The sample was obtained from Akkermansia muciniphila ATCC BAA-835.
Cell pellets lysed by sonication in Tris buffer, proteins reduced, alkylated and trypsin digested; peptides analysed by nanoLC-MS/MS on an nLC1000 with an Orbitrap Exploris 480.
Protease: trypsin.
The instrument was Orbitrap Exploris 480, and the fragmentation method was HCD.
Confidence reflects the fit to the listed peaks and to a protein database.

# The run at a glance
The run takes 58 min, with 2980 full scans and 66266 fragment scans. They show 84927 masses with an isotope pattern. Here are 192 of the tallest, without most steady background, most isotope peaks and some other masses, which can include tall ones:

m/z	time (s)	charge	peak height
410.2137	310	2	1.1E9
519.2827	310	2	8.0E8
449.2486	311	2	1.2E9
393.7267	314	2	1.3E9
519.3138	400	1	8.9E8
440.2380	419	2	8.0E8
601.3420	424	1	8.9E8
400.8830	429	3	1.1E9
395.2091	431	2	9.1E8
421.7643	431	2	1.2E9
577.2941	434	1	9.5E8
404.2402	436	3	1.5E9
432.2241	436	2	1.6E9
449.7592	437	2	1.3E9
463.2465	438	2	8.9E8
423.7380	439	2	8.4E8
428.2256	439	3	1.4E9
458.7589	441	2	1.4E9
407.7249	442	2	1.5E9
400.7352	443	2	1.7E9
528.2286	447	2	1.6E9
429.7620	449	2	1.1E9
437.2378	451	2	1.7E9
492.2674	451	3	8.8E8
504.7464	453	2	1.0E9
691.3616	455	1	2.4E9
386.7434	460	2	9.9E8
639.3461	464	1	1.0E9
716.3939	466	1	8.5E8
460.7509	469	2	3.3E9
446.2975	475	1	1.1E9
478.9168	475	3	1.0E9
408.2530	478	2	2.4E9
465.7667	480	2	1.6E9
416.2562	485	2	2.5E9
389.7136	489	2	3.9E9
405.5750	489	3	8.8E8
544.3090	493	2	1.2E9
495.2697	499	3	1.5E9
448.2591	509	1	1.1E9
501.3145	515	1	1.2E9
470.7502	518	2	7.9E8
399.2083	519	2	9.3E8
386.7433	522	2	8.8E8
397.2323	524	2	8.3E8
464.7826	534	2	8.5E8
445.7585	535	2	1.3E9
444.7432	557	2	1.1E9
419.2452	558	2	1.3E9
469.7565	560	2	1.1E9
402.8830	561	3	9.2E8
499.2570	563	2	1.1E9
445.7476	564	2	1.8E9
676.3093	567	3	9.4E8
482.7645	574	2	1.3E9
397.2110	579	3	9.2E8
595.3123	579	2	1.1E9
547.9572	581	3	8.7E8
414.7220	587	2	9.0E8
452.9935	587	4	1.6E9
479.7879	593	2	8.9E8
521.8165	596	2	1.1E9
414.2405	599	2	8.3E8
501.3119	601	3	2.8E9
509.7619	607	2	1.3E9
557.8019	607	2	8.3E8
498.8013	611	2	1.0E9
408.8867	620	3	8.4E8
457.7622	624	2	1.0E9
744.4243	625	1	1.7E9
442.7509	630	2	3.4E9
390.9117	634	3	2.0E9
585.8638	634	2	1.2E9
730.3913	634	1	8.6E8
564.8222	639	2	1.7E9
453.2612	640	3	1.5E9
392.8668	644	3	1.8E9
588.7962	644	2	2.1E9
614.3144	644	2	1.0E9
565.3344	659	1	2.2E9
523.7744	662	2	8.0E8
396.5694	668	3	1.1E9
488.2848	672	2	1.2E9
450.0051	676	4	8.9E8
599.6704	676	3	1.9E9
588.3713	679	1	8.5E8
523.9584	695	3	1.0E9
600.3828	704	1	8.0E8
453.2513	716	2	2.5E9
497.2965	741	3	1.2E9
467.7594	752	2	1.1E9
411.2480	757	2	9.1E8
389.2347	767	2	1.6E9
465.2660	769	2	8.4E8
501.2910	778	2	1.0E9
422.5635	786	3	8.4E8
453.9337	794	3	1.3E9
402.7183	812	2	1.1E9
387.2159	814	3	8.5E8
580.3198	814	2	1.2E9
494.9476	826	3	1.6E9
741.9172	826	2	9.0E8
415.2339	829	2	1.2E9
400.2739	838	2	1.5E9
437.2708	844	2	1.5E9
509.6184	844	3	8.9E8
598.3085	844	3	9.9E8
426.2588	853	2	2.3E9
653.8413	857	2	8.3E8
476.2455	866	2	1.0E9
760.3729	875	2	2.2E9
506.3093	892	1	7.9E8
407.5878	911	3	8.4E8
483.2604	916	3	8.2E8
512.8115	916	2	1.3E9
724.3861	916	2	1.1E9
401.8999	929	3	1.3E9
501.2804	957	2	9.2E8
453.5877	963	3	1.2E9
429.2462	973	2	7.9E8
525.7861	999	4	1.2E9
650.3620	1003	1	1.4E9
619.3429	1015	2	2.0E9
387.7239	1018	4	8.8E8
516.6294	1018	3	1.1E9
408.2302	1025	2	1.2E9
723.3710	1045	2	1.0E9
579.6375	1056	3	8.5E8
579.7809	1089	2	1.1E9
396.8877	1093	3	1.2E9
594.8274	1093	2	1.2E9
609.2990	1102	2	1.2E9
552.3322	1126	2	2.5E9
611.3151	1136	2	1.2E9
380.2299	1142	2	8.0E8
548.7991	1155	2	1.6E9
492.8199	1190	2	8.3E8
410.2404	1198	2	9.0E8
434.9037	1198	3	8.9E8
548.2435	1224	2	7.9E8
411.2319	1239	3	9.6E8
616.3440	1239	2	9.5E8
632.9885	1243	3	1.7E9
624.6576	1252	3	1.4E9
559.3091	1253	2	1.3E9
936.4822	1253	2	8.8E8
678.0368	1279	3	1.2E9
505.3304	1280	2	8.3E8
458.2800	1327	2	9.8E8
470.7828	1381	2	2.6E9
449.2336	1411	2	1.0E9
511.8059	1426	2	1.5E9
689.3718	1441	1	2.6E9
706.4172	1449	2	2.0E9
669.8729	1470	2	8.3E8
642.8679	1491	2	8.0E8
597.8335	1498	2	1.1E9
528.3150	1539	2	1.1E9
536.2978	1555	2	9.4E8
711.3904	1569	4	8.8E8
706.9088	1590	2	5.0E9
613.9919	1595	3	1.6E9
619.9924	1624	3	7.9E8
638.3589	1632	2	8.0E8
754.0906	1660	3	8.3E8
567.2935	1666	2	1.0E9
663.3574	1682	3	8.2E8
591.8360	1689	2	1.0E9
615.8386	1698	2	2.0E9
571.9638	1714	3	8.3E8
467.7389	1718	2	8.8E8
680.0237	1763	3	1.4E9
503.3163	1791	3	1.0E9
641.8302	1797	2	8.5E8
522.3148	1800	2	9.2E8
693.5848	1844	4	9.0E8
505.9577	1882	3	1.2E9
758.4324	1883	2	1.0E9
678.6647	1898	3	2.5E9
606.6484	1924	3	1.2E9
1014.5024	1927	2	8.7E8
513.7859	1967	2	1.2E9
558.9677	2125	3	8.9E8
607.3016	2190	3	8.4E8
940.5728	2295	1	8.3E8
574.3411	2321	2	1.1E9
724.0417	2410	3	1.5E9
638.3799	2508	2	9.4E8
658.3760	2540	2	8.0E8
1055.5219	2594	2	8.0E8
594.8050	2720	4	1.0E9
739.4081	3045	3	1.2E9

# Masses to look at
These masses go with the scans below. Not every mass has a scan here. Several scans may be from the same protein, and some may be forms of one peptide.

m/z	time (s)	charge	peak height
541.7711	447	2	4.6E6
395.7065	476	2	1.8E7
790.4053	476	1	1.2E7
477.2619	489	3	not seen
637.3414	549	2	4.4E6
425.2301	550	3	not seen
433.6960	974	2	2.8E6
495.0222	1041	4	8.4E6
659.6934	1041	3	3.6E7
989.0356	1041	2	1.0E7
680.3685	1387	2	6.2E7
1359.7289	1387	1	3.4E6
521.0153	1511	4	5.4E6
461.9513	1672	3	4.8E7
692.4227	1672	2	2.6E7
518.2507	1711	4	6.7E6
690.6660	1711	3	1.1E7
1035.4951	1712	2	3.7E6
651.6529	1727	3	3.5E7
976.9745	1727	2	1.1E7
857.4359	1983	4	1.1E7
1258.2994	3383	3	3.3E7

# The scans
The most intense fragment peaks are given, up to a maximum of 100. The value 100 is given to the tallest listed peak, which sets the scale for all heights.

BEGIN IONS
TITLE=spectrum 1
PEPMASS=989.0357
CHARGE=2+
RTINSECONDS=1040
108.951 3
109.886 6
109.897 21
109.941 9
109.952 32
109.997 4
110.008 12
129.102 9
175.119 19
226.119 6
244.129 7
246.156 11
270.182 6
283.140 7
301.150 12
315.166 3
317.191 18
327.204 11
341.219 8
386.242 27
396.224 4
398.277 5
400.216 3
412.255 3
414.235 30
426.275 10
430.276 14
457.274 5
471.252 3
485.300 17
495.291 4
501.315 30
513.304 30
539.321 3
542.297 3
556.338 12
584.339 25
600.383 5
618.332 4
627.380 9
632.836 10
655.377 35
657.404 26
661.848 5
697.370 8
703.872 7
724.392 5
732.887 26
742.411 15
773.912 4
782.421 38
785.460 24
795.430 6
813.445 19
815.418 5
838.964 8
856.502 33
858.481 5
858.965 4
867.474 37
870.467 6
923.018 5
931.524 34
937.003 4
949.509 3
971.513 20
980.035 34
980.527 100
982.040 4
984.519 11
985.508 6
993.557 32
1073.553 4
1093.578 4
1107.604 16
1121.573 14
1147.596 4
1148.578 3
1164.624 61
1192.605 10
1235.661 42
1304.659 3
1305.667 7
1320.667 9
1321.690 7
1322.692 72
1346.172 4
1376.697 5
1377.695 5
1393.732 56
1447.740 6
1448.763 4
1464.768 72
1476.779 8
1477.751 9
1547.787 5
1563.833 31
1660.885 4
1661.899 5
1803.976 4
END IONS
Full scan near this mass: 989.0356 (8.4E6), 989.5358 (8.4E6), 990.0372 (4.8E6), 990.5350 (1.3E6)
Top candidate: DKGIVAASAGNHAQGVALAAR [99%]
Source protein: threonine ammonia-lyase (Amuc_0585, B2UPE5)
Matched peaks: 175.119 y1 | 226.119 b2-18 | 244.129 b2 | 246.156 y2 | 270.182 GIV internal | 283.140 b3-18 | 301.150 b3 | 317.191 y3 | 327.204 ALAA internal | 341.219 GIVA internal | 386.242 a4 | 396.224 b4-18 | 398.277 KGIV internal | 414.235 b4 | 430.276 y4 | 495.291 b5-18 | 501.315 y5 | 513.304 b5 | 584.339 b6 | 600.383 y6 | 618.332 y13^2+ | 627.380 a7 | 655.377 b7 | 657.404 y7 | 661.848 y14^2+ | 697.370 y15^2+ | 724.392 b8-18 | 732.887 y16^2+ | 742.411 b8 | 773.912 y17-17^2+ | 782.421 y17^2+ | 785.460 y8 | 795.430 b9-18 | 813.445 b9 | 838.964 y18^2+ | 856.502 y9 | 858.965 y19-17^2+ | 867.474 y19^2+ | 870.467 b10 | 923.018 y20-17^2+ | 931.524 y20^2+ | 980.035 p-18^2+ | 980.527 p-17^2+ | 984.519 b11 | 993.557 y10 | 1093.578 a12 | 1107.604 y11 | 1121.573 b12 | 1147.596 y12-17 | 1164.624 y12 | 1192.605 b13 | 1235.661 y13 | 1305.667 y14-17 | 1320.667 b14 | 1322.692 y14 | 1376.697 y15-17 | 1377.695 b15 | 1393.732 y15 | 1447.740 y16-17 | 1464.768 y16 | 1547.787 b17 | 1563.833 y17 | 1660.885 b18 | 1661.899 b18 isotope

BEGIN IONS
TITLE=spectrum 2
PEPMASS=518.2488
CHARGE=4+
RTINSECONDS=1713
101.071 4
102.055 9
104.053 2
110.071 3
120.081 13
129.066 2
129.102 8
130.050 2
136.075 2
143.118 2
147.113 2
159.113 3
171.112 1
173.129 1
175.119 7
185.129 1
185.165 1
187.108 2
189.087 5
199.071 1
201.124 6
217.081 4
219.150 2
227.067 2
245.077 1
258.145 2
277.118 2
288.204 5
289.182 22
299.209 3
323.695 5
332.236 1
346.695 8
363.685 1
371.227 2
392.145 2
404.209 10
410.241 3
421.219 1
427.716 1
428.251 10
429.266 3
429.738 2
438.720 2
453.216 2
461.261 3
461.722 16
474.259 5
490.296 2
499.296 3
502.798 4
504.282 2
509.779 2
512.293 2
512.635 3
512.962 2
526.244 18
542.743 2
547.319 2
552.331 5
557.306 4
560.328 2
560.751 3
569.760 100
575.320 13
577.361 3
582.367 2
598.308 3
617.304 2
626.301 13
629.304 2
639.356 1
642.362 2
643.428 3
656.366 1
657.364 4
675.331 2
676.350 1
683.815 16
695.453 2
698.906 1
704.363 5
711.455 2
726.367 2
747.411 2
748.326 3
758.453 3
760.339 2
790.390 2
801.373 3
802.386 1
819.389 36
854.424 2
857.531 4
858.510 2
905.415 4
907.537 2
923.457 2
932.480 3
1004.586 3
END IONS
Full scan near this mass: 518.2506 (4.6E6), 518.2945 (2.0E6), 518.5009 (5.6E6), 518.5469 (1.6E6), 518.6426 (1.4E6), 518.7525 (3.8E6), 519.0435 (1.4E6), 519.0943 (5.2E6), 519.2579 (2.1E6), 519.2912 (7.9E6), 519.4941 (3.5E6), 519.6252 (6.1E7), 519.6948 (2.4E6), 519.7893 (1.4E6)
Top candidate: KGIEFEDISEDDDVRFR [99%]
Source protein: threonine ammonia-lyase (Amuc_0585, B2UPE5)
Matched peaks: 102.055 imm E | 120.081 imm F | 143.118 GI-28 internal | 171.112 GI internal | 173.129 IS-28 internal | 175.119 y1 | 189.087 SE-28 internal | 199.071 SE-18 internal | 201.124 IS internal | 217.081 SE internal | 227.067 ED-18 internal | 245.077 ED internal | 277.118 EF internal | 289.182 y4^2+ | 299.209 b3 | 346.695 y5^2+ | 392.145 FED internal | 404.209 y6^2+ | 410.241 b4-18 | 428.251 b4 | 461.261 y3-17 | 461.722 y7^2+ | 526.244 y8^2+ | 557.306 b5-18 | 560.328 y4-17 | 560.751 y9-18^2+ | 569.760 y9^2+ | 575.320 b5 | 577.361 y4 | 626.301 y10^2+ | 683.815 y11^2+ | 704.363 b6 | 790.390 y6-17 | 801.373 b7-18 | 819.389 b7 | 905.415 y7-17 | 932.480 b8

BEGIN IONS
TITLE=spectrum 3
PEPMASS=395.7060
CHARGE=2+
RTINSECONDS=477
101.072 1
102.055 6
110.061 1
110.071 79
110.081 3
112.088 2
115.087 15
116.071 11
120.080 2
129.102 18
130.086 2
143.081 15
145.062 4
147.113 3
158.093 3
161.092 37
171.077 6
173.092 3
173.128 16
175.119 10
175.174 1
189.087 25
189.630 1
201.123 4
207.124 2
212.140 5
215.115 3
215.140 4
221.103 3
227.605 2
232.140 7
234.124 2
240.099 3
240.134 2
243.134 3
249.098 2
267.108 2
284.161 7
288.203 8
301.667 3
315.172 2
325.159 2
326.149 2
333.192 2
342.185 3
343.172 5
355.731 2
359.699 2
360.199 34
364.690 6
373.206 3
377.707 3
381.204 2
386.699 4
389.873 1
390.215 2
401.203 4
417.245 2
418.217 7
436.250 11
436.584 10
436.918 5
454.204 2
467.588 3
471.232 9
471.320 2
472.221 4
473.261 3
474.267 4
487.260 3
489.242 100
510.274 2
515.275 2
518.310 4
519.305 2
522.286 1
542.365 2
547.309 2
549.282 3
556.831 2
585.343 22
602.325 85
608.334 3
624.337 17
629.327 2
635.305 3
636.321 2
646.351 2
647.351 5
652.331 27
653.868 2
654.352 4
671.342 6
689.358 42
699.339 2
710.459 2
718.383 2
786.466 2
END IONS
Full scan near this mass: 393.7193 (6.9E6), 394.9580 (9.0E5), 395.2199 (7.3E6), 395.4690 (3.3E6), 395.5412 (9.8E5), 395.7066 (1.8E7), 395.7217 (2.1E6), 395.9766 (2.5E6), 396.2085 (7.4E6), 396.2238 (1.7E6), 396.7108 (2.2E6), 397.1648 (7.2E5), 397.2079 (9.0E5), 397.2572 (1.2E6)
Top candidate: TSIEQGR [99%]
Source protein: threonine ammonia-lyase (Amuc_0585, B2UPE5)
Matched peaks: 101.072 imm Q | 102.055 imm E | 112.088 imm R-17 | 158.093 y1-17 | 161.092 a2 | 171.077 b2-18 | 173.128 SI-28 internal | 175.119 y1 | 189.087 b2 | 201.123 SI internal | 215.115 y2-17 | 215.140 IE-28 internal | 232.140 y2 | 243.134 IE internal | 284.161 b3-18 | 301.667 y5^2+ | 342.185 y3-18 | 343.172 y3-17 | 360.199 y3 | 386.699 p-18^2+ | 471.232 y4-18 | 489.242 y4 | 602.325 y5 | 671.342 y6-18 | 689.358 y6

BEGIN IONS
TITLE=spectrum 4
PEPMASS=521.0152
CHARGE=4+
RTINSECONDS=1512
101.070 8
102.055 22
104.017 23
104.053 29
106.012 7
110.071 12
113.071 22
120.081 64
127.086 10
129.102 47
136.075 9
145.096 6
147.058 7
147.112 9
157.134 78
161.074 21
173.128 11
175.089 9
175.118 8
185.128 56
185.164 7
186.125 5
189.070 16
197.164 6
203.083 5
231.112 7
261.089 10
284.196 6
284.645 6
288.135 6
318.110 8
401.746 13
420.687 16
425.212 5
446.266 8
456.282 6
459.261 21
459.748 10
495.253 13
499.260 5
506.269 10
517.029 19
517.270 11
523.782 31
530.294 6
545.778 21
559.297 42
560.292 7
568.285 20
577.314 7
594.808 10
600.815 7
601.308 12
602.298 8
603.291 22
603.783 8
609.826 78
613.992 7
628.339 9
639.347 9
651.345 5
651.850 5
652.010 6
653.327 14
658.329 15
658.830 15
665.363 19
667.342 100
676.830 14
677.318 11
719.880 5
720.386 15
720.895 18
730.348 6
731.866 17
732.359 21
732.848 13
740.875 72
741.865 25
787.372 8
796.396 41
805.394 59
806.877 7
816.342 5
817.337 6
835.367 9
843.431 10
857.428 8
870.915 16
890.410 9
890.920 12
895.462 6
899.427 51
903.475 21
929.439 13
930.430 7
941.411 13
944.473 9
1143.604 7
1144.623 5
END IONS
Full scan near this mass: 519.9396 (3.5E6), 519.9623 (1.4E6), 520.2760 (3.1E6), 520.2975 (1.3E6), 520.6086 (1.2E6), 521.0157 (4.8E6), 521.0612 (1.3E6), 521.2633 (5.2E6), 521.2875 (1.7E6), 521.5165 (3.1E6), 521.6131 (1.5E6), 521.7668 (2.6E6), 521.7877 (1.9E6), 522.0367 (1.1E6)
Top candidate: ALVGMEFDTAEDRETIRK [99%]
Source protein: threonine ammonia-lyase (Amuc_0585, B2UPE5)
Matched peaks: 102.055 imm E | 104.053 imm M | 120.081 imm F | 129.102 y1-18 | 147.112 y1 | 157.134 a2 | 161.074 GM-28 internal | 185.128 b2 | 189.070 GM internal | 261.089 ME internal | 284.196 b3 | 318.110 GME internal | 401.746 y6^2+ | 459.261 y7^2+ | 523.782 y8^2+ | 559.297 y9^2+ | 600.815 y10-18^2+ | 601.308 b6 | 609.826 y10^2+ | 658.329 y11-18^2+ | 658.830 y11-17^2+ | 667.342 y11^2+ | 730.348 b7-18 | 731.866 y12-18^2+ | 732.359 y12-17^2+ | 740.875 y12^2+ | 796.396 y13-18^2+ | 805.394 y13^2+ | 870.915 y14^2+ | 890.410 y15-18^2+ | 890.920 y15-17^2+ | 899.427 y15^2+

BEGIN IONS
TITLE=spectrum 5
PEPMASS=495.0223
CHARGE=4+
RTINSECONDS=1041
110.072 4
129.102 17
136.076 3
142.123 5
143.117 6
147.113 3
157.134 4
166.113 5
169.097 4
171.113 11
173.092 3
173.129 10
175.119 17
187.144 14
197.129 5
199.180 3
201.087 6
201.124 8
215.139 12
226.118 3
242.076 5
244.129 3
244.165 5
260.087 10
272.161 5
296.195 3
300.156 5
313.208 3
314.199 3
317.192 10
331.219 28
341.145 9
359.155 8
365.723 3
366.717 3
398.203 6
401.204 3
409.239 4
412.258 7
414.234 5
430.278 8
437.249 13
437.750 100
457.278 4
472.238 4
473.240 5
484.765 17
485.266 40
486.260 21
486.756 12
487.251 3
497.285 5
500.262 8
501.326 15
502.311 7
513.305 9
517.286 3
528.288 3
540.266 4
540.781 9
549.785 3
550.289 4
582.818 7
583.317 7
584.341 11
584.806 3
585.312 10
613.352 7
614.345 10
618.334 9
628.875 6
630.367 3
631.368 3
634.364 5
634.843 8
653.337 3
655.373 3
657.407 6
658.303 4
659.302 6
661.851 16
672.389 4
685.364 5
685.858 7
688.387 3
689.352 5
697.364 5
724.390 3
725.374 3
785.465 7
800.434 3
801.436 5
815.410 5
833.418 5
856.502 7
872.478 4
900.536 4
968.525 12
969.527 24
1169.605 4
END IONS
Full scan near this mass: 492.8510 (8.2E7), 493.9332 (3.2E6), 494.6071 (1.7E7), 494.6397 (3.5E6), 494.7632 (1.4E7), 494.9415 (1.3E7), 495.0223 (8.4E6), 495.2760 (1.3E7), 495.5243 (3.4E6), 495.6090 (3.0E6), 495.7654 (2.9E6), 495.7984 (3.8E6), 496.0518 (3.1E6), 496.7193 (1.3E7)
Same neutral mass as scan 1, in a different charge state and at about the same time. The peaks in common include that scan's y3, y4, y7, y8, y9, y13^2+, y14^2+ and y15^2+.
Top candidate: DKGIVAASAGNHAQGVALAAR [99%]
Source protein: threonine ammonia-lyase (Amuc_0585, B2UPE5)
Matched peaks: 110.072 imm H | 175.119 y1 | 226.118 b2-18 | 244.129 b2 | 317.192 y3 | 398.203 b13^3+ | 414.234 b4 | 430.278 y4 | 497.285 y10^2+ | 513.305 b5 | 582.818 y12^2+ | 583.317 y12^2+ isotope | 584.341 b6 | 618.334 y13^2+ | 653.337 y14-17^2+ | 655.373 b7 | 657.407 y7 | 661.851 y14^2+ | 689.352 b15^2+ | 697.364 y15^2+ | 724.390 b8-18 | 725.374 b8-17 | 785.465 y8 | 856.502 y9

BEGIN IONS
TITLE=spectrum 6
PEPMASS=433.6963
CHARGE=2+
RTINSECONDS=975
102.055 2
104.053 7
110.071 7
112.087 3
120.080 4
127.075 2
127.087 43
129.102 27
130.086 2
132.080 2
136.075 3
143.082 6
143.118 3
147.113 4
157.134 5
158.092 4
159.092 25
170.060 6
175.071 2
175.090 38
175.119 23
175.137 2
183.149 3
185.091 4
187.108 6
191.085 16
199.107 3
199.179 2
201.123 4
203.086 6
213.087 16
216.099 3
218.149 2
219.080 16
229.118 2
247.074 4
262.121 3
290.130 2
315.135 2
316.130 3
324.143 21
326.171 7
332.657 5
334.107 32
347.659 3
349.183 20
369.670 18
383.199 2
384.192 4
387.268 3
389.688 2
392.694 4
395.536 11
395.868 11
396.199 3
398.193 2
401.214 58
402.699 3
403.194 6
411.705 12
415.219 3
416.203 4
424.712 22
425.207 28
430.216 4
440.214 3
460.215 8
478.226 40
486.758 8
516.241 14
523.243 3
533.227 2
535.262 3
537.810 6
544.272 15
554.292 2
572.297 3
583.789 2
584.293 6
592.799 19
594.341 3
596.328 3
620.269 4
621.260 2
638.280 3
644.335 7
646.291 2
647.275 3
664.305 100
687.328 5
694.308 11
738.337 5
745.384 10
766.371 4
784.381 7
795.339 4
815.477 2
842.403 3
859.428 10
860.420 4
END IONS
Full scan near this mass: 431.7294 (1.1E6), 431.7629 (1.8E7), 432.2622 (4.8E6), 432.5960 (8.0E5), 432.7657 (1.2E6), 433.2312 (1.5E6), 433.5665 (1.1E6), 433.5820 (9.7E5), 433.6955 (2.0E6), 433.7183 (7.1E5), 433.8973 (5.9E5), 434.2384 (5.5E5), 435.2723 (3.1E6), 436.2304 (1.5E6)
Top candidate: AMWESSR [99%]
Source protein: threonine ammonia-lyase (Amuc_0585, B2UPE5)
Matched peaks: 102.055 imm E | 104.053 imm M | 112.087 imm R-17 | 158.092 y1-17 | 159.092 imm W | 175.090 a2 | 175.119 y1 | 203.086 b2 | 324.143 y5-17^2+ | 332.657 y5^2+ | 349.183 y3 | 460.215 y4-18 | 478.226 y4 | 646.291 y5-18 | 647.275 y5-17 | 664.305 y5 | 795.339 y6
Probable co-eluting peptide: LPDLNTKDPER (3+, m/z 433.23): 326.171 b3 | 401.214 y3 | 516.241 y4 | 644.335 y5 | 745.384 y6 | 859.428 y7

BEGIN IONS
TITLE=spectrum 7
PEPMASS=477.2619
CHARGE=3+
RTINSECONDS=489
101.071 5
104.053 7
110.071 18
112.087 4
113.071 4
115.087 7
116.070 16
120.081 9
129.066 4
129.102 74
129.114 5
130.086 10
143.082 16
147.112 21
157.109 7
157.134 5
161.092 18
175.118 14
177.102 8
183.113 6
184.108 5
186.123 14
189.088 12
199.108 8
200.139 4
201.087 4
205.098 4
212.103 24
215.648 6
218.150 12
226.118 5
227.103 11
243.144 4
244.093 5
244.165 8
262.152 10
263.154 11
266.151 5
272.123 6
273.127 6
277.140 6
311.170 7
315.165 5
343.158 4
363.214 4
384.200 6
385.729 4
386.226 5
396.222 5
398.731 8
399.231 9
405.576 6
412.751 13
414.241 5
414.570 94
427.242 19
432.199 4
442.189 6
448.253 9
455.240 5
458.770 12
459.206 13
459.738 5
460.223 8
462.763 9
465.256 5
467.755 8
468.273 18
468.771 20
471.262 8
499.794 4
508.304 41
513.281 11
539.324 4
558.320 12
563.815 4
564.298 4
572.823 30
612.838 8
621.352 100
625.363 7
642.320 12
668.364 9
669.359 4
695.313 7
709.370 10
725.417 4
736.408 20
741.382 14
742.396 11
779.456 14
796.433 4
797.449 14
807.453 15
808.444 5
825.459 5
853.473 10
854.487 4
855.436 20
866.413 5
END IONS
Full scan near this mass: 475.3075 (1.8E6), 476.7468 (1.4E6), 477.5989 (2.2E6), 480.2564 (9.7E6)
Top candidate: STPEVKQTEVRR [80%]
Source protein: threonine ammonia-lyase (Amuc_0585, B2UPE5), if the peptide is right
Matched peaks: 101.071 imm Q | 112.087 imm R-17 | 129.114 imm R | 157.109 y1-18 | 161.092 a2 | 175.118 y1 | 189.088 b2 | 215.648 y3^2+ | 414.570 y10^3+ | 448.253 y11^3+ | 458.770 y7^2+ | 471.262 p-18^3+ | 499.794 y8-17^2+ | 508.304 y8^2+ | 563.815 y9-18^2+ | 572.823 y9^2+ | 612.838 y10-17^2+ | 621.352 y10^2+

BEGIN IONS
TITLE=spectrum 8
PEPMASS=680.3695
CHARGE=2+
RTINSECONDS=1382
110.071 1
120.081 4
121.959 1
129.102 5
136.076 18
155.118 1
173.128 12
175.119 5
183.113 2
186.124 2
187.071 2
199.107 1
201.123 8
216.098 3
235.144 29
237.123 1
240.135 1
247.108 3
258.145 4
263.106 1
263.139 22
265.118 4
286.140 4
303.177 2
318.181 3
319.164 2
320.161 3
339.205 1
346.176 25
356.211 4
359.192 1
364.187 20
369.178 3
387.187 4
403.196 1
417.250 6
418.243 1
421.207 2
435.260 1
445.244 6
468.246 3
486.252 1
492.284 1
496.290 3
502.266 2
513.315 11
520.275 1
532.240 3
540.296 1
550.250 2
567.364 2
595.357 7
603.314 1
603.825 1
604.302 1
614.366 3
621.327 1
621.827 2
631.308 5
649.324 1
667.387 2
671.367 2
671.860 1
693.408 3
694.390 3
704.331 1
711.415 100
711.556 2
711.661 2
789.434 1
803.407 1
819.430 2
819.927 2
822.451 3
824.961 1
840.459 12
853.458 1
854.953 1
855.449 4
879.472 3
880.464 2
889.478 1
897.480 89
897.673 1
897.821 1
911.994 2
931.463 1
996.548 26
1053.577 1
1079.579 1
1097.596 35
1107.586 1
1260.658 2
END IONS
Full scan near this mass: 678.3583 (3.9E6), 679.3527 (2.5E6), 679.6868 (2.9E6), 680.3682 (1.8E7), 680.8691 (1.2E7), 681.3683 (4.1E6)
Top candidate: VYTVGEPTPLQR [99%]
Source protein: threonine ammonia-lyase (Amuc_0585, B2UPE5)
Matched peaks: 136.076 imm Y | 173.128 TV-28 internal | 175.119 y1 | 183.113 TV-18 internal | 187.071 GE internal | 199.107 PT internal | 201.123 TV internal | 235.144 a2 | 237.123 YT-28 internal | 240.135 TVG-18 internal | 247.108 YT-18 internal | 258.145 TVG internal | 263.139 b2 | 265.118 YT internal | 286.140 VGE internal | 303.177 y2 | 339.205 PLQ internal | 346.176 b3-18 | 356.211 y6^2+ | 364.187 b3 | 387.187 TVGE internal | 421.207 YTVG internal | 445.244 b4-18 | 492.284 a5 | 496.290 y4-17 | 502.266 b5-18 | 513.315 y4 | 520.275 b5 | 540.296 y10-18^2+ | 614.366 y5 | 621.327 a6 | 621.827 y11-18^2+ | 631.308 b6-18 | 649.324 b6 | 671.367 p-18^2+ | 671.860 p-17^2+ | 693.408 y6-18 | 694.390 y6-17 | 711.415 y6 | 822.451 y7-18 | 840.459 y7 | 879.472 y8-18 | 897.480 y8 | 996.548 y9 | 1079.579 y10-18 | 1097.596 y10 | 1260.658 y11

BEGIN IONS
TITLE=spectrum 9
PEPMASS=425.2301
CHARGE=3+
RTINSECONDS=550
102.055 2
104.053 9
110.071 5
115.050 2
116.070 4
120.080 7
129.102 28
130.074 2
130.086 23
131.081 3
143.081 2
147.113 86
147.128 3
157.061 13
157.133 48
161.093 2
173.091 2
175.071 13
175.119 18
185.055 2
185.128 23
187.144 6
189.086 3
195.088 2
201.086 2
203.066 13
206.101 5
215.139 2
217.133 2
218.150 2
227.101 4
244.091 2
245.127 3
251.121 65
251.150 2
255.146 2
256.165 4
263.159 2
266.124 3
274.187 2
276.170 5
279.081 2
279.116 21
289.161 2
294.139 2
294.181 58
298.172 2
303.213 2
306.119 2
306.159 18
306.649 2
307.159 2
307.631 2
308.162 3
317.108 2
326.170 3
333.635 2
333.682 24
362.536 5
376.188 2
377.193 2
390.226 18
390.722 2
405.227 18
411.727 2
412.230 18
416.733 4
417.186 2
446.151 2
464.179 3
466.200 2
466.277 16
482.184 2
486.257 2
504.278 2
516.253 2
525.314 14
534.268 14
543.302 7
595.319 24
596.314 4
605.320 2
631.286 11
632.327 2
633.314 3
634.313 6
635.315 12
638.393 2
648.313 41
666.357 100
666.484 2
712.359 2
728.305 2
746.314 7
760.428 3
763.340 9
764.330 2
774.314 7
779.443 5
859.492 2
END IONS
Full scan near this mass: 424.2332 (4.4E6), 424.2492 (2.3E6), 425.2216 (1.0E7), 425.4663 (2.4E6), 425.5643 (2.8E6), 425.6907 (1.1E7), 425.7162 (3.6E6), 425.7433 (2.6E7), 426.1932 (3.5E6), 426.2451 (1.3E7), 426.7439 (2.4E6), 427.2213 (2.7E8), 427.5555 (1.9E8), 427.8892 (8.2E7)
Top candidate: STPEVKQTEVR [90%]
Source protein: threonine ammonia-lyase (Amuc_0585, B2UPE5)
Matched peaks: 102.055 imm E | 161.093 a2 | 175.119 y1 | 189.086 b2 | 274.187 y2 | 308.162 y5-17^2+ | 362.536 y9^3+ | 377.193 b7-17^2+ | 486.257 y8-17^2+ | 504.278 y4 | 543.302 y9^2+ | 632.327 y5 | 760.428 y6 | 859.492 y7
Probable co-eluting peptide: SDNEVMR (2+, m/z 425.69): 203.066 b2 | 306.159 y2 | 317.108 b3 | 405.227 y3 | 446.151 b4 | 534.268 y4 | 648.313 y5 | 763.340 y6

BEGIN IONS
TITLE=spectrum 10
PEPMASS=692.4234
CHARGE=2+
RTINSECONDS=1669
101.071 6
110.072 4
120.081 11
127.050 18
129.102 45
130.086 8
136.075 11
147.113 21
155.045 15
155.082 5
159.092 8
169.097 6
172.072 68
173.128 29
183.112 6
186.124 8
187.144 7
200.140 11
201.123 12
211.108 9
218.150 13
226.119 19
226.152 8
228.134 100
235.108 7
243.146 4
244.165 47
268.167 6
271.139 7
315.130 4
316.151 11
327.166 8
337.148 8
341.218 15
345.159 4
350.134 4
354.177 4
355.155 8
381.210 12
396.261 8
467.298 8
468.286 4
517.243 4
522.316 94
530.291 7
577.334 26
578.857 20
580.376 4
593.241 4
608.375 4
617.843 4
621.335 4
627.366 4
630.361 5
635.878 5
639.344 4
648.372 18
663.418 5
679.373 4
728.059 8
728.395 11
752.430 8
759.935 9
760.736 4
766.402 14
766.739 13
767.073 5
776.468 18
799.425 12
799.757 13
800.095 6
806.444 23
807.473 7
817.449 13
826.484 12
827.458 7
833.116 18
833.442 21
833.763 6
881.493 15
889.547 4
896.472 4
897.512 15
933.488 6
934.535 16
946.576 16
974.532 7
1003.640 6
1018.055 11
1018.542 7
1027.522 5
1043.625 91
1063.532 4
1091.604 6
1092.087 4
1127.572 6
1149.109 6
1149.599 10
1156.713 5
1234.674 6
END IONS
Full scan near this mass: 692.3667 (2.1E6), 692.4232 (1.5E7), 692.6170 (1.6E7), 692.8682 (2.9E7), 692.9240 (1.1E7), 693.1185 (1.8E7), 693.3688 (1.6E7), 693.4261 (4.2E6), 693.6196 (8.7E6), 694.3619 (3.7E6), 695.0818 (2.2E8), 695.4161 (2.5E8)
Top candidate: LNLPGIKAPVYAK [99%]
Source protein: threonine ammonia-lyase (Amuc_0585, B2UPE5)
Matched peaks: 129.102 y1-18 | 130.086 y1-17 | 136.075 imm Y | 147.113 y1 | 200.140 a2 | 201.123 y2-17 | 211.108 b2-17 | 218.150 y2 | 228.134 b2 | 268.167 LPG internal | 341.218 b3 | 381.210 y3 | 396.261 PGIK internal | 467.298 PGIKA internal | 522.316 y10^2+ | 577.334 y5 | 578.857 y11^2+ | 608.375 b6 | 627.366 y12-17^2+ | 635.878 y12^2+ | 648.372 y6 | 776.468 y7 | 889.547 y8 | 946.576 y9 | 1003.640 b10 | 1043.625 y10 | 1156.713 y11
Probable co-eluting peptide: GNVTVDFSWKDGKVSNVKLYSAQPK (4+, m/z 692.62): 172.072 b2 | 244.165 y2 | 271.139 b3 | 530.291 y5 | 806.444 y7 | 934.535 y8 | 1234.674 y11

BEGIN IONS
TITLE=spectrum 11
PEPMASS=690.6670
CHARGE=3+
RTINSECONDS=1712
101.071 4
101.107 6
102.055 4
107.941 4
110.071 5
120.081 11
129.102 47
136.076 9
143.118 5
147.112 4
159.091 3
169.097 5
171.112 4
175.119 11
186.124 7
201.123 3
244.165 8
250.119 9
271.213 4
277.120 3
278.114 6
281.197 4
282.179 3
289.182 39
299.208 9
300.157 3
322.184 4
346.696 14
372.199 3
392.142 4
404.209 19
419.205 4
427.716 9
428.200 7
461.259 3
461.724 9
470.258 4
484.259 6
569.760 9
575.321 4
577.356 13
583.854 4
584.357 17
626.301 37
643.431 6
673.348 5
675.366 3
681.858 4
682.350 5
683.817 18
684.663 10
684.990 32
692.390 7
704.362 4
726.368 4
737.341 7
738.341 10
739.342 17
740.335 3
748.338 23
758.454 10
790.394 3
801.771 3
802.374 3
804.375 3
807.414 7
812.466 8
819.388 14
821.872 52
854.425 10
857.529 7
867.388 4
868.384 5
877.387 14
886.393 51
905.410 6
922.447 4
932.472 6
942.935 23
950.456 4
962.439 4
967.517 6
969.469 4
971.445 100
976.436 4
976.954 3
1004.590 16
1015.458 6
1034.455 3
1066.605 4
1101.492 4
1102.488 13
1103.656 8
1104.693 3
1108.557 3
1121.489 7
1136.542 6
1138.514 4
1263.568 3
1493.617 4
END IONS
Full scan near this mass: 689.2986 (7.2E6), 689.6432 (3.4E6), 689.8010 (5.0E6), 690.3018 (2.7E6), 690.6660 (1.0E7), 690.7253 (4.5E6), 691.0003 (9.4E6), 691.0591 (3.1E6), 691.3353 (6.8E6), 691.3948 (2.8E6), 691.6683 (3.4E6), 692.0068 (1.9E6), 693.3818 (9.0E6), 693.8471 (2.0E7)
The same neutral mass as scan 2, at another charge and at about the same time. Recurring here: that scan's y4, y4^2+, y5^2+, y6^2+, y7^2+, y9^2+, y10^2+ and y11^2+.
Top candidate: KGIEFEDISEDDDVRFR [99%]
Source protein: threonine ammonia-lyase (Amuc_0585, B2UPE5)
Matched peaks: 101.107 a1 | 102.055 imm E | 120.081 imm F | 143.118 GI-28 internal | 169.097 b2-17 | 171.112 GI internal | 175.119 y1 | 186.124 b2 | 201.123 IS internal | 271.213 a3 | 277.120 EF internal | 281.197 b3-18 | 282.179 b3-17 | 289.182 y4^2+ | 299.208 b3 | 300.157 GIE internal | 322.184 y2 | 346.696 y5^2+ | 392.142 FED internal | 404.209 y6^2+ | 461.259 y3-17 | 461.724 y7^2+ | 569.760 y9^2+ | 575.321 b5 | 577.356 y4 | 626.301 y10^2+ | 683.817 y11^2+ | 684.663 p-18^3+ | 684.990 p-17^3+ | 692.390 y5 | 704.362 b6 | 748.338 y12^2+ | 807.414 y6 | 819.388 b7 | 821.872 y13^2+ | 877.387 y14-18^2+ | 886.393 y14^2+ | 905.410 y7-17 | 932.472 b8 | 942.935 y15^2+ | 962.439 y16-18^2+ | 971.445 y16^2+ | 1034.455 y8-17 | 1121.489 y9-17 | 1138.514 y9 | 1263.568 b11 | 1493.617 b13

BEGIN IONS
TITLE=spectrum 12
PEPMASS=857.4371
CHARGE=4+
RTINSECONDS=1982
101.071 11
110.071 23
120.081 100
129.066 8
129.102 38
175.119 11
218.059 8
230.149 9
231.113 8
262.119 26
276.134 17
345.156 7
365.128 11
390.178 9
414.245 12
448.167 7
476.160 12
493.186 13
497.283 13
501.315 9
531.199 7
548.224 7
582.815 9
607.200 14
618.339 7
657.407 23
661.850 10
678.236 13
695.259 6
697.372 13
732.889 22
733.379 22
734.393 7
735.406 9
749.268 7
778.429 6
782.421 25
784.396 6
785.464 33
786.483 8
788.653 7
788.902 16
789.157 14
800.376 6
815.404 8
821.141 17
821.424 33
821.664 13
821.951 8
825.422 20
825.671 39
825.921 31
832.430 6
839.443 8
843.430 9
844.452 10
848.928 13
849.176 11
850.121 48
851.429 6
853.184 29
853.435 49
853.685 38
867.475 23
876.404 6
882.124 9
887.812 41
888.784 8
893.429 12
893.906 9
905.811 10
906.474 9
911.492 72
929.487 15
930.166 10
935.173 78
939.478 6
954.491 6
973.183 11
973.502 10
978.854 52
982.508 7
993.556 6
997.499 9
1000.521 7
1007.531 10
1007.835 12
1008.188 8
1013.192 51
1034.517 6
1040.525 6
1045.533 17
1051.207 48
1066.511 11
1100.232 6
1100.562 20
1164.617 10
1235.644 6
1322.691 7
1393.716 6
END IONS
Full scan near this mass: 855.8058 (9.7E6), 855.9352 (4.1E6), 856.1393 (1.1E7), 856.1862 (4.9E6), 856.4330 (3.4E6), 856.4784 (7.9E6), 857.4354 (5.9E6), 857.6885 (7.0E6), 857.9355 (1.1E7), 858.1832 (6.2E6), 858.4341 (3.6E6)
Compared with scan 5, the neutral mass is about 1449.66 Da heavier. Shared peaks include that scan's y1, y7, y8, y10^2+, y12^2+, y13^2+, y14^2+ and y15^2+.
Top candidate: GAFNCMAALSQEARDKGIVAASAGNHAQGVALAAR [99%]
Source protein: threonine ammonia-lyase (Amuc_0585, B2UPE5)
Matched peaks: 101.071 a2 | 110.071 imm H | 120.081 imm F | 129.066 b2 | 175.119 y1 | 218.059 NC internal | 262.119 FN internal | 276.134 b3 | 365.128 FNC internal | 390.178 b4 | 476.160 b5-17 | 493.186 b5 | 497.283 y10^2+ | 501.315 y5 | 582.815 y12^2+ | 607.200 b6-17 | 618.339 y13^2+ | 657.407 y7 | 661.850 y14^2+ | 678.236 b7-17 | 695.259 b7 | 697.372 y15^2+ | 732.889 y16^2+ | 735.406 y23^3+ | 749.268 b8-17 | 778.429 y24^3+ | 782.421 y17^2+ | 785.464 y8 | 788.653 y32^4+ | 788.902 y32^4+ isotope | 789.157 y32^4+ 2nd isotope | 825.422 y33^4+ | 825.671 y33^4+ isotope | 825.921 y33^4+ 2nd isotope | 850.121 y26^3+ | 853.184 p-17^4+ | 853.435 p-17^4+ isotope | 853.685 p-17^4+ 2nd isotope | 867.475 y19^2+ | 887.812 y27^3+ | 911.492 y28^3+ | 935.173 y29^3+ | 978.854 y30^3+ | 993.556 y10 | 1013.192 y31^3+ | 1051.207 y32^3+ | 1100.232 y33^3+ | 1100.562 y33^3+ isotope | 1164.617 y12 | 1322.691 y14 | 1393.716 y15

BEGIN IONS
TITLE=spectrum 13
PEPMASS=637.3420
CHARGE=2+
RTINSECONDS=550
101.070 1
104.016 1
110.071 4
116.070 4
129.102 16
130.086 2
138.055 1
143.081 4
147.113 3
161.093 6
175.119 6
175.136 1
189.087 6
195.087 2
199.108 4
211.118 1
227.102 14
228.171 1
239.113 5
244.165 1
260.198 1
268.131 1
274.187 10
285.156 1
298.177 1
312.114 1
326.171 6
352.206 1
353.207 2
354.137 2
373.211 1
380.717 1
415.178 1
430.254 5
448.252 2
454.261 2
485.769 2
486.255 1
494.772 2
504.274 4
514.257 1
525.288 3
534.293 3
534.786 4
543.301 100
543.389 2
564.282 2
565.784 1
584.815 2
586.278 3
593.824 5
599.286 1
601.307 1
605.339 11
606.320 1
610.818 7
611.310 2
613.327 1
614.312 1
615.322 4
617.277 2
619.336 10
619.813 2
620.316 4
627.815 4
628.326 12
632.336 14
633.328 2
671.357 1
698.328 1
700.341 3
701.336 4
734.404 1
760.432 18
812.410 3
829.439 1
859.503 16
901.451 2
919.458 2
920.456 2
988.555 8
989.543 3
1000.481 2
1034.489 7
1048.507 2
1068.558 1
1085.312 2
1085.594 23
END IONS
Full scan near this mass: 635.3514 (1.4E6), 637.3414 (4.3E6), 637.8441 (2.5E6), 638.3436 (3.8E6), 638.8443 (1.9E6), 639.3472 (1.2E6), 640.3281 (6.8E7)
Same neutral mass as scan 9, in a different charge state and at about the same time. Recurring here: scan 9's b2, y1, y2, y4, y5, y6, y7 and y9^2+.
Top candidate: STPEVKQTEVR [99%]
Source protein: threonine ammonia-lyase (Amuc_0585, B2UPE5)
Matched peaks: 101.070 imm Q | 161.093 a2 | 175.119 y1 | 189.087 b2 | 199.108 TP internal | 227.102 PE internal | 228.171 VK internal | 268.131 b3-18 | 274.187 y2 | 326.171 PEV internal | 380.717 y6^2+ | 415.178 b4 | 430.254 y7^2+ | 485.769 y8-18^2+ | 486.255 y8-17^2+ | 494.772 y8^2+ | 504.274 y4 | 514.257 b5 | 534.293 y9-18^2+ | 534.786 y9-17^2+ | 543.301 y9^2+ | 584.815 y10-18^2+ | 593.824 y10^2+ | 628.326 p-18^2+ | 632.336 y5 | 760.432 y6 | 859.503 y7 | 988.555 y8 | 1000.481 b9 | 1068.558 y9-17 | 1085.594 y9

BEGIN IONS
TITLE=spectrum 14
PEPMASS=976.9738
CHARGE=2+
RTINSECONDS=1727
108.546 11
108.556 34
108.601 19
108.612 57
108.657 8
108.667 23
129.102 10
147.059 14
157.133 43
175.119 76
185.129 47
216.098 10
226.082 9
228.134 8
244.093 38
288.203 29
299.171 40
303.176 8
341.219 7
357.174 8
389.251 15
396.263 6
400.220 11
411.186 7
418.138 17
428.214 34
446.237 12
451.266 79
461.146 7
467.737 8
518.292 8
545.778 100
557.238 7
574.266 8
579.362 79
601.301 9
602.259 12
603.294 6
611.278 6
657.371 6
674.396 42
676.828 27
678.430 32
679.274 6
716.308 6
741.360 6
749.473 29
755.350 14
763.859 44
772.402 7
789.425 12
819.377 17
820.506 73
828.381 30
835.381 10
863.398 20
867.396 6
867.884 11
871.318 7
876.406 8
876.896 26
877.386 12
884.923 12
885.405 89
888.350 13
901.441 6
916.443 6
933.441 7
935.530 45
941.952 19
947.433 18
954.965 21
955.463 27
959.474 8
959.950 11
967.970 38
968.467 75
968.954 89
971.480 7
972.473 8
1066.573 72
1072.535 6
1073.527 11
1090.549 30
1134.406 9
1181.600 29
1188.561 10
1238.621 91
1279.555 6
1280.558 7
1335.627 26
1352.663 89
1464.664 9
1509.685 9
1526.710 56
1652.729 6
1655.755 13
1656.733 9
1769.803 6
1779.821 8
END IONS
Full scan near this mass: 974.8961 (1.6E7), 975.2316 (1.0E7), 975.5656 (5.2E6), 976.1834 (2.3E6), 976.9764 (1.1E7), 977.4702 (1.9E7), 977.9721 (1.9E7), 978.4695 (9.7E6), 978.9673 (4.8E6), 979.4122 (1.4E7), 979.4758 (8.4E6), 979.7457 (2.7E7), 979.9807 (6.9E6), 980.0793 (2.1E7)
Relative to scan 4, this peptide measures about 128.10 Da lighter. Shared peaks include that scan's b2 and b6. Shifted by that mass, divided by the ion's charge: scan 4's y10^2+ to 545.778 (y9^2+ here), y11^2+ to 603.294 (y10^2+ here), y12^2+ to 676.828 (y11^2+ here), y15^2+ to 835.381 (y14^2+ here).
Top candidate: ALVGMEFDTAEDRETIR [99%]
Source protein: threonine ammonia-lyase (Amuc_0585, B2UPE5)
Matched peaks: 157.133 a2 | 175.119 y1 | 185.129 b2 | 288.203 y2 | 341.219 b4 | 389.251 y3 | 518.292 y4 | 545.778 y9^2+ | 601.301 b6 | 603.294 y10^2+ | 657.371 y5-17 | 674.396 y5 | 676.828 y11^2+ | 772.402 y6-17 | 789.425 y6 | 835.381 y14^2+ | 863.398 b8 | 876.406 y15-17^2+ | 884.923 y15^2+ | 901.441 y7-17 | 967.970 p-18^2+ | 968.467 p-17^2+ | 972.473 y8-17 | 1072.535 y9-18 | 1073.527 y9-17 | 1090.549 y9 | 1188.561 y10-17 | 1279.555 b12 | 1280.558 b12 isotope | 1335.627 y11-17 | 1464.664 y12-17 | 1652.729 y14-17

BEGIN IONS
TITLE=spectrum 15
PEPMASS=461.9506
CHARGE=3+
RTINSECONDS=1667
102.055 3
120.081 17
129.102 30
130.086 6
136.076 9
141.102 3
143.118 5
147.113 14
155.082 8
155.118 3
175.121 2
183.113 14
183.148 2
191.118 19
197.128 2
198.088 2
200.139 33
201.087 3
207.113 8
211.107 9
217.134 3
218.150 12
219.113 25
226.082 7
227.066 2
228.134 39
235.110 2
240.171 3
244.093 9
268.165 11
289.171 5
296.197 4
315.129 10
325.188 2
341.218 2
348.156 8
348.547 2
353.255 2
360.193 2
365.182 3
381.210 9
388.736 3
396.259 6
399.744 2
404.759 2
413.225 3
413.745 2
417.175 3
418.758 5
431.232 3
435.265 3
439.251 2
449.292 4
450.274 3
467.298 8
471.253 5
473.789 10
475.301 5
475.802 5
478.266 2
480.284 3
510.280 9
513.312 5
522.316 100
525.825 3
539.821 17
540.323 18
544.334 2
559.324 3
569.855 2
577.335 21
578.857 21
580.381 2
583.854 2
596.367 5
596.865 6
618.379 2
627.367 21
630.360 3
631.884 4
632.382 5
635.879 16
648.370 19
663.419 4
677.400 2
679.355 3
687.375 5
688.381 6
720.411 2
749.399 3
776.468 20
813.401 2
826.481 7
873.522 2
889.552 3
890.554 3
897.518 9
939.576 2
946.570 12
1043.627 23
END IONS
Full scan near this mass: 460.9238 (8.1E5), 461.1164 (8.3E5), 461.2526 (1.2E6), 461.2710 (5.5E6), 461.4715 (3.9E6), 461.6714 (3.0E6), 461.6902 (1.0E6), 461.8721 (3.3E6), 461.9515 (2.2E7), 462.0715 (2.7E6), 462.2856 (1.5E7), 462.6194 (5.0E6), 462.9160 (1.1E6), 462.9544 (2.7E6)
Same neutral mass as scan 10, in a different charge state and at about the same time. Recurring here: that scan's y6, y7, y8, y9, y10, y10^2+, y11^2+ and y12^2+.
Top candidate: LNLPGIKAPVYAK [99%]
Source protein: threonine ammonia-lyase (Amuc_0585, B2UPE5)
Matched peaks: 129.102 y1-18 | 130.086 y1-17 | 136.076 imm Y | 147.113 y1 | 155.082 PG internal | 197.128 PV internal | 200.139 a2 | 211.107 b2-17 | 218.150 y2 | 228.134 b2 | 268.165 LPG internal | 289.171 y5^2+ | 325.188 NLP internal | 341.218 b3 | 348.547 y10^3+ | 360.193 PVY internal | 381.210 y3 | 388.736 y7^2+ | 396.259 PGIK internal | 431.232 APVY internal | 467.298 PGIKA internal | 473.789 y9^2+ | 478.266 b5-17 | 480.284 y4 | 522.316 y10^2+ | 577.335 y5 | 578.857 y11^2+ | 583.854 b11^2+ | 627.367 y12-17^2+ | 635.879 y12^2+ | 648.370 y6 | 776.468 y7 | 889.552 y8 | 890.554 y8 isotope | 946.570 y9 | 1043.627 y10

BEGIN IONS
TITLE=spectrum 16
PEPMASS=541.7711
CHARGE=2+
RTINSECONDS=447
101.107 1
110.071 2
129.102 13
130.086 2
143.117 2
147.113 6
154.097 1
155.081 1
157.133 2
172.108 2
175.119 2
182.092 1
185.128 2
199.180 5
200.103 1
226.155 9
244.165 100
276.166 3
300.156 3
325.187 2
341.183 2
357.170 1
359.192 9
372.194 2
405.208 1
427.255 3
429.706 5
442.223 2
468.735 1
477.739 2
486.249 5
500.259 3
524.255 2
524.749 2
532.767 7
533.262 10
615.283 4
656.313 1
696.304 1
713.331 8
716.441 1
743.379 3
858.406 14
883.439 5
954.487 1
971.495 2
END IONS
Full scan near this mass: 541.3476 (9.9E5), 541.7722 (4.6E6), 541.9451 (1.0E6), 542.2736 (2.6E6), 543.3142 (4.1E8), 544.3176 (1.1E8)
Top candidate: QAGIGNHETR [99%]
Source protein: threonine ammonia-lyase (Amuc_0585, B2UPE5)
Matched peaks: 110.071 imm H | 172.108 a2 | 175.119 y1 | 182.092 b2-18 | 200.103 b2 | 276.166 y2 | 357.170 y6^2+ | 405.208 y3 | 442.223 y8^2+ | 468.735 y9-18^2+ | 477.739 y9^2+ | 524.255 y4-18 | 532.767 p-18^2+ | 533.262 p-17^2+ | 656.313 y5 | 696.304 y6-17 | 713.331 y6 | 883.439 y8

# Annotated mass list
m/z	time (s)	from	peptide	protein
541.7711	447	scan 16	QAGIGNHETR	threonine ammonia-lyase (B2UPE5)
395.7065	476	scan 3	TSIEQGR	threonine ammonia-lyase (B2UPE5)
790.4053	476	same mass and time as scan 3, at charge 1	TSIEQGR	threonine ammonia-lyase (B2UPE5)
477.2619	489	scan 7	STPEVKQTEVRR (uncertain)	threonine ammonia-lyase (B2UPE5), if the peptide is right
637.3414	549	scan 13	STPEVKQTEVR	threonine ammonia-lyase (B2UPE5)
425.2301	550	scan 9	STPEVKQTEVR	threonine ammonia-lyase (B2UPE5)
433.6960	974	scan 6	AMWESSR	threonine ammonia-lyase (B2UPE5)
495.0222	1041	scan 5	DKGIVAASAGNHAQGVALAAR	threonine ammonia-lyase (B2UPE5)
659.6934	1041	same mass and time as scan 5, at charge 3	DKGIVAASAGNHAQGVALAAR	threonine ammonia-lyase (B2UPE5)
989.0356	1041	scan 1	DKGIVAASAGNHAQGVALAAR	threonine ammonia-lyase (B2UPE5)
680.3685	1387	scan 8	VYTVGEPTPLQR	threonine ammonia-lyase (B2UPE5)
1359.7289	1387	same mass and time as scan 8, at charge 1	VYTVGEPTPLQR	threonine ammonia-lyase (B2UPE5)
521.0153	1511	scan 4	ALVGMEFDTAEDRETIRK	threonine ammonia-lyase (B2UPE5)
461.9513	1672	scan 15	LNLPGIKAPVYAK	threonine ammonia-lyase (B2UPE5)
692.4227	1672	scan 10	LNLPGIKAPVYAK	threonine ammonia-lyase (B2UPE5)
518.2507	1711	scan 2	KGIEFEDISEDDDVRFR	threonine ammonia-lyase (B2UPE5)
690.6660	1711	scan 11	KGIEFEDISEDDDVRFR	threonine ammonia-lyase (B2UPE5)
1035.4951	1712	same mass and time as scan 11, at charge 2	KGIEFEDISEDDDVRFR	threonine ammonia-lyase (B2UPE5)
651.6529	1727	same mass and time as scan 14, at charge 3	ALVGMEFDTAEDRETIR	threonine ammonia-lyase (B2UPE5)
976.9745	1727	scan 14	ALVGMEFDTAEDRETIR	threonine ammonia-lyase (B2UPE5)
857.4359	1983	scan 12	GAFNCMAALSQEARDKGIVAASAGNHAQGVALAAR	threonine ammonia-lyase (B2UPE5)
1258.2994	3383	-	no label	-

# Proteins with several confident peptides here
- Scans 1, 2, 3, 4, 5, 6, 8, 9, 10, 11, 12, 13, 14, 15 and 16: 11 peptides of threonine ammonia-lyase (Amuc_0585, B2UPE5). These scans cover residues 38-62, 76-110, 123-133, 237-243, 291-297, 346-355, 417-433 and 487-504 of its 538 residues. Scan 7 may belong here too.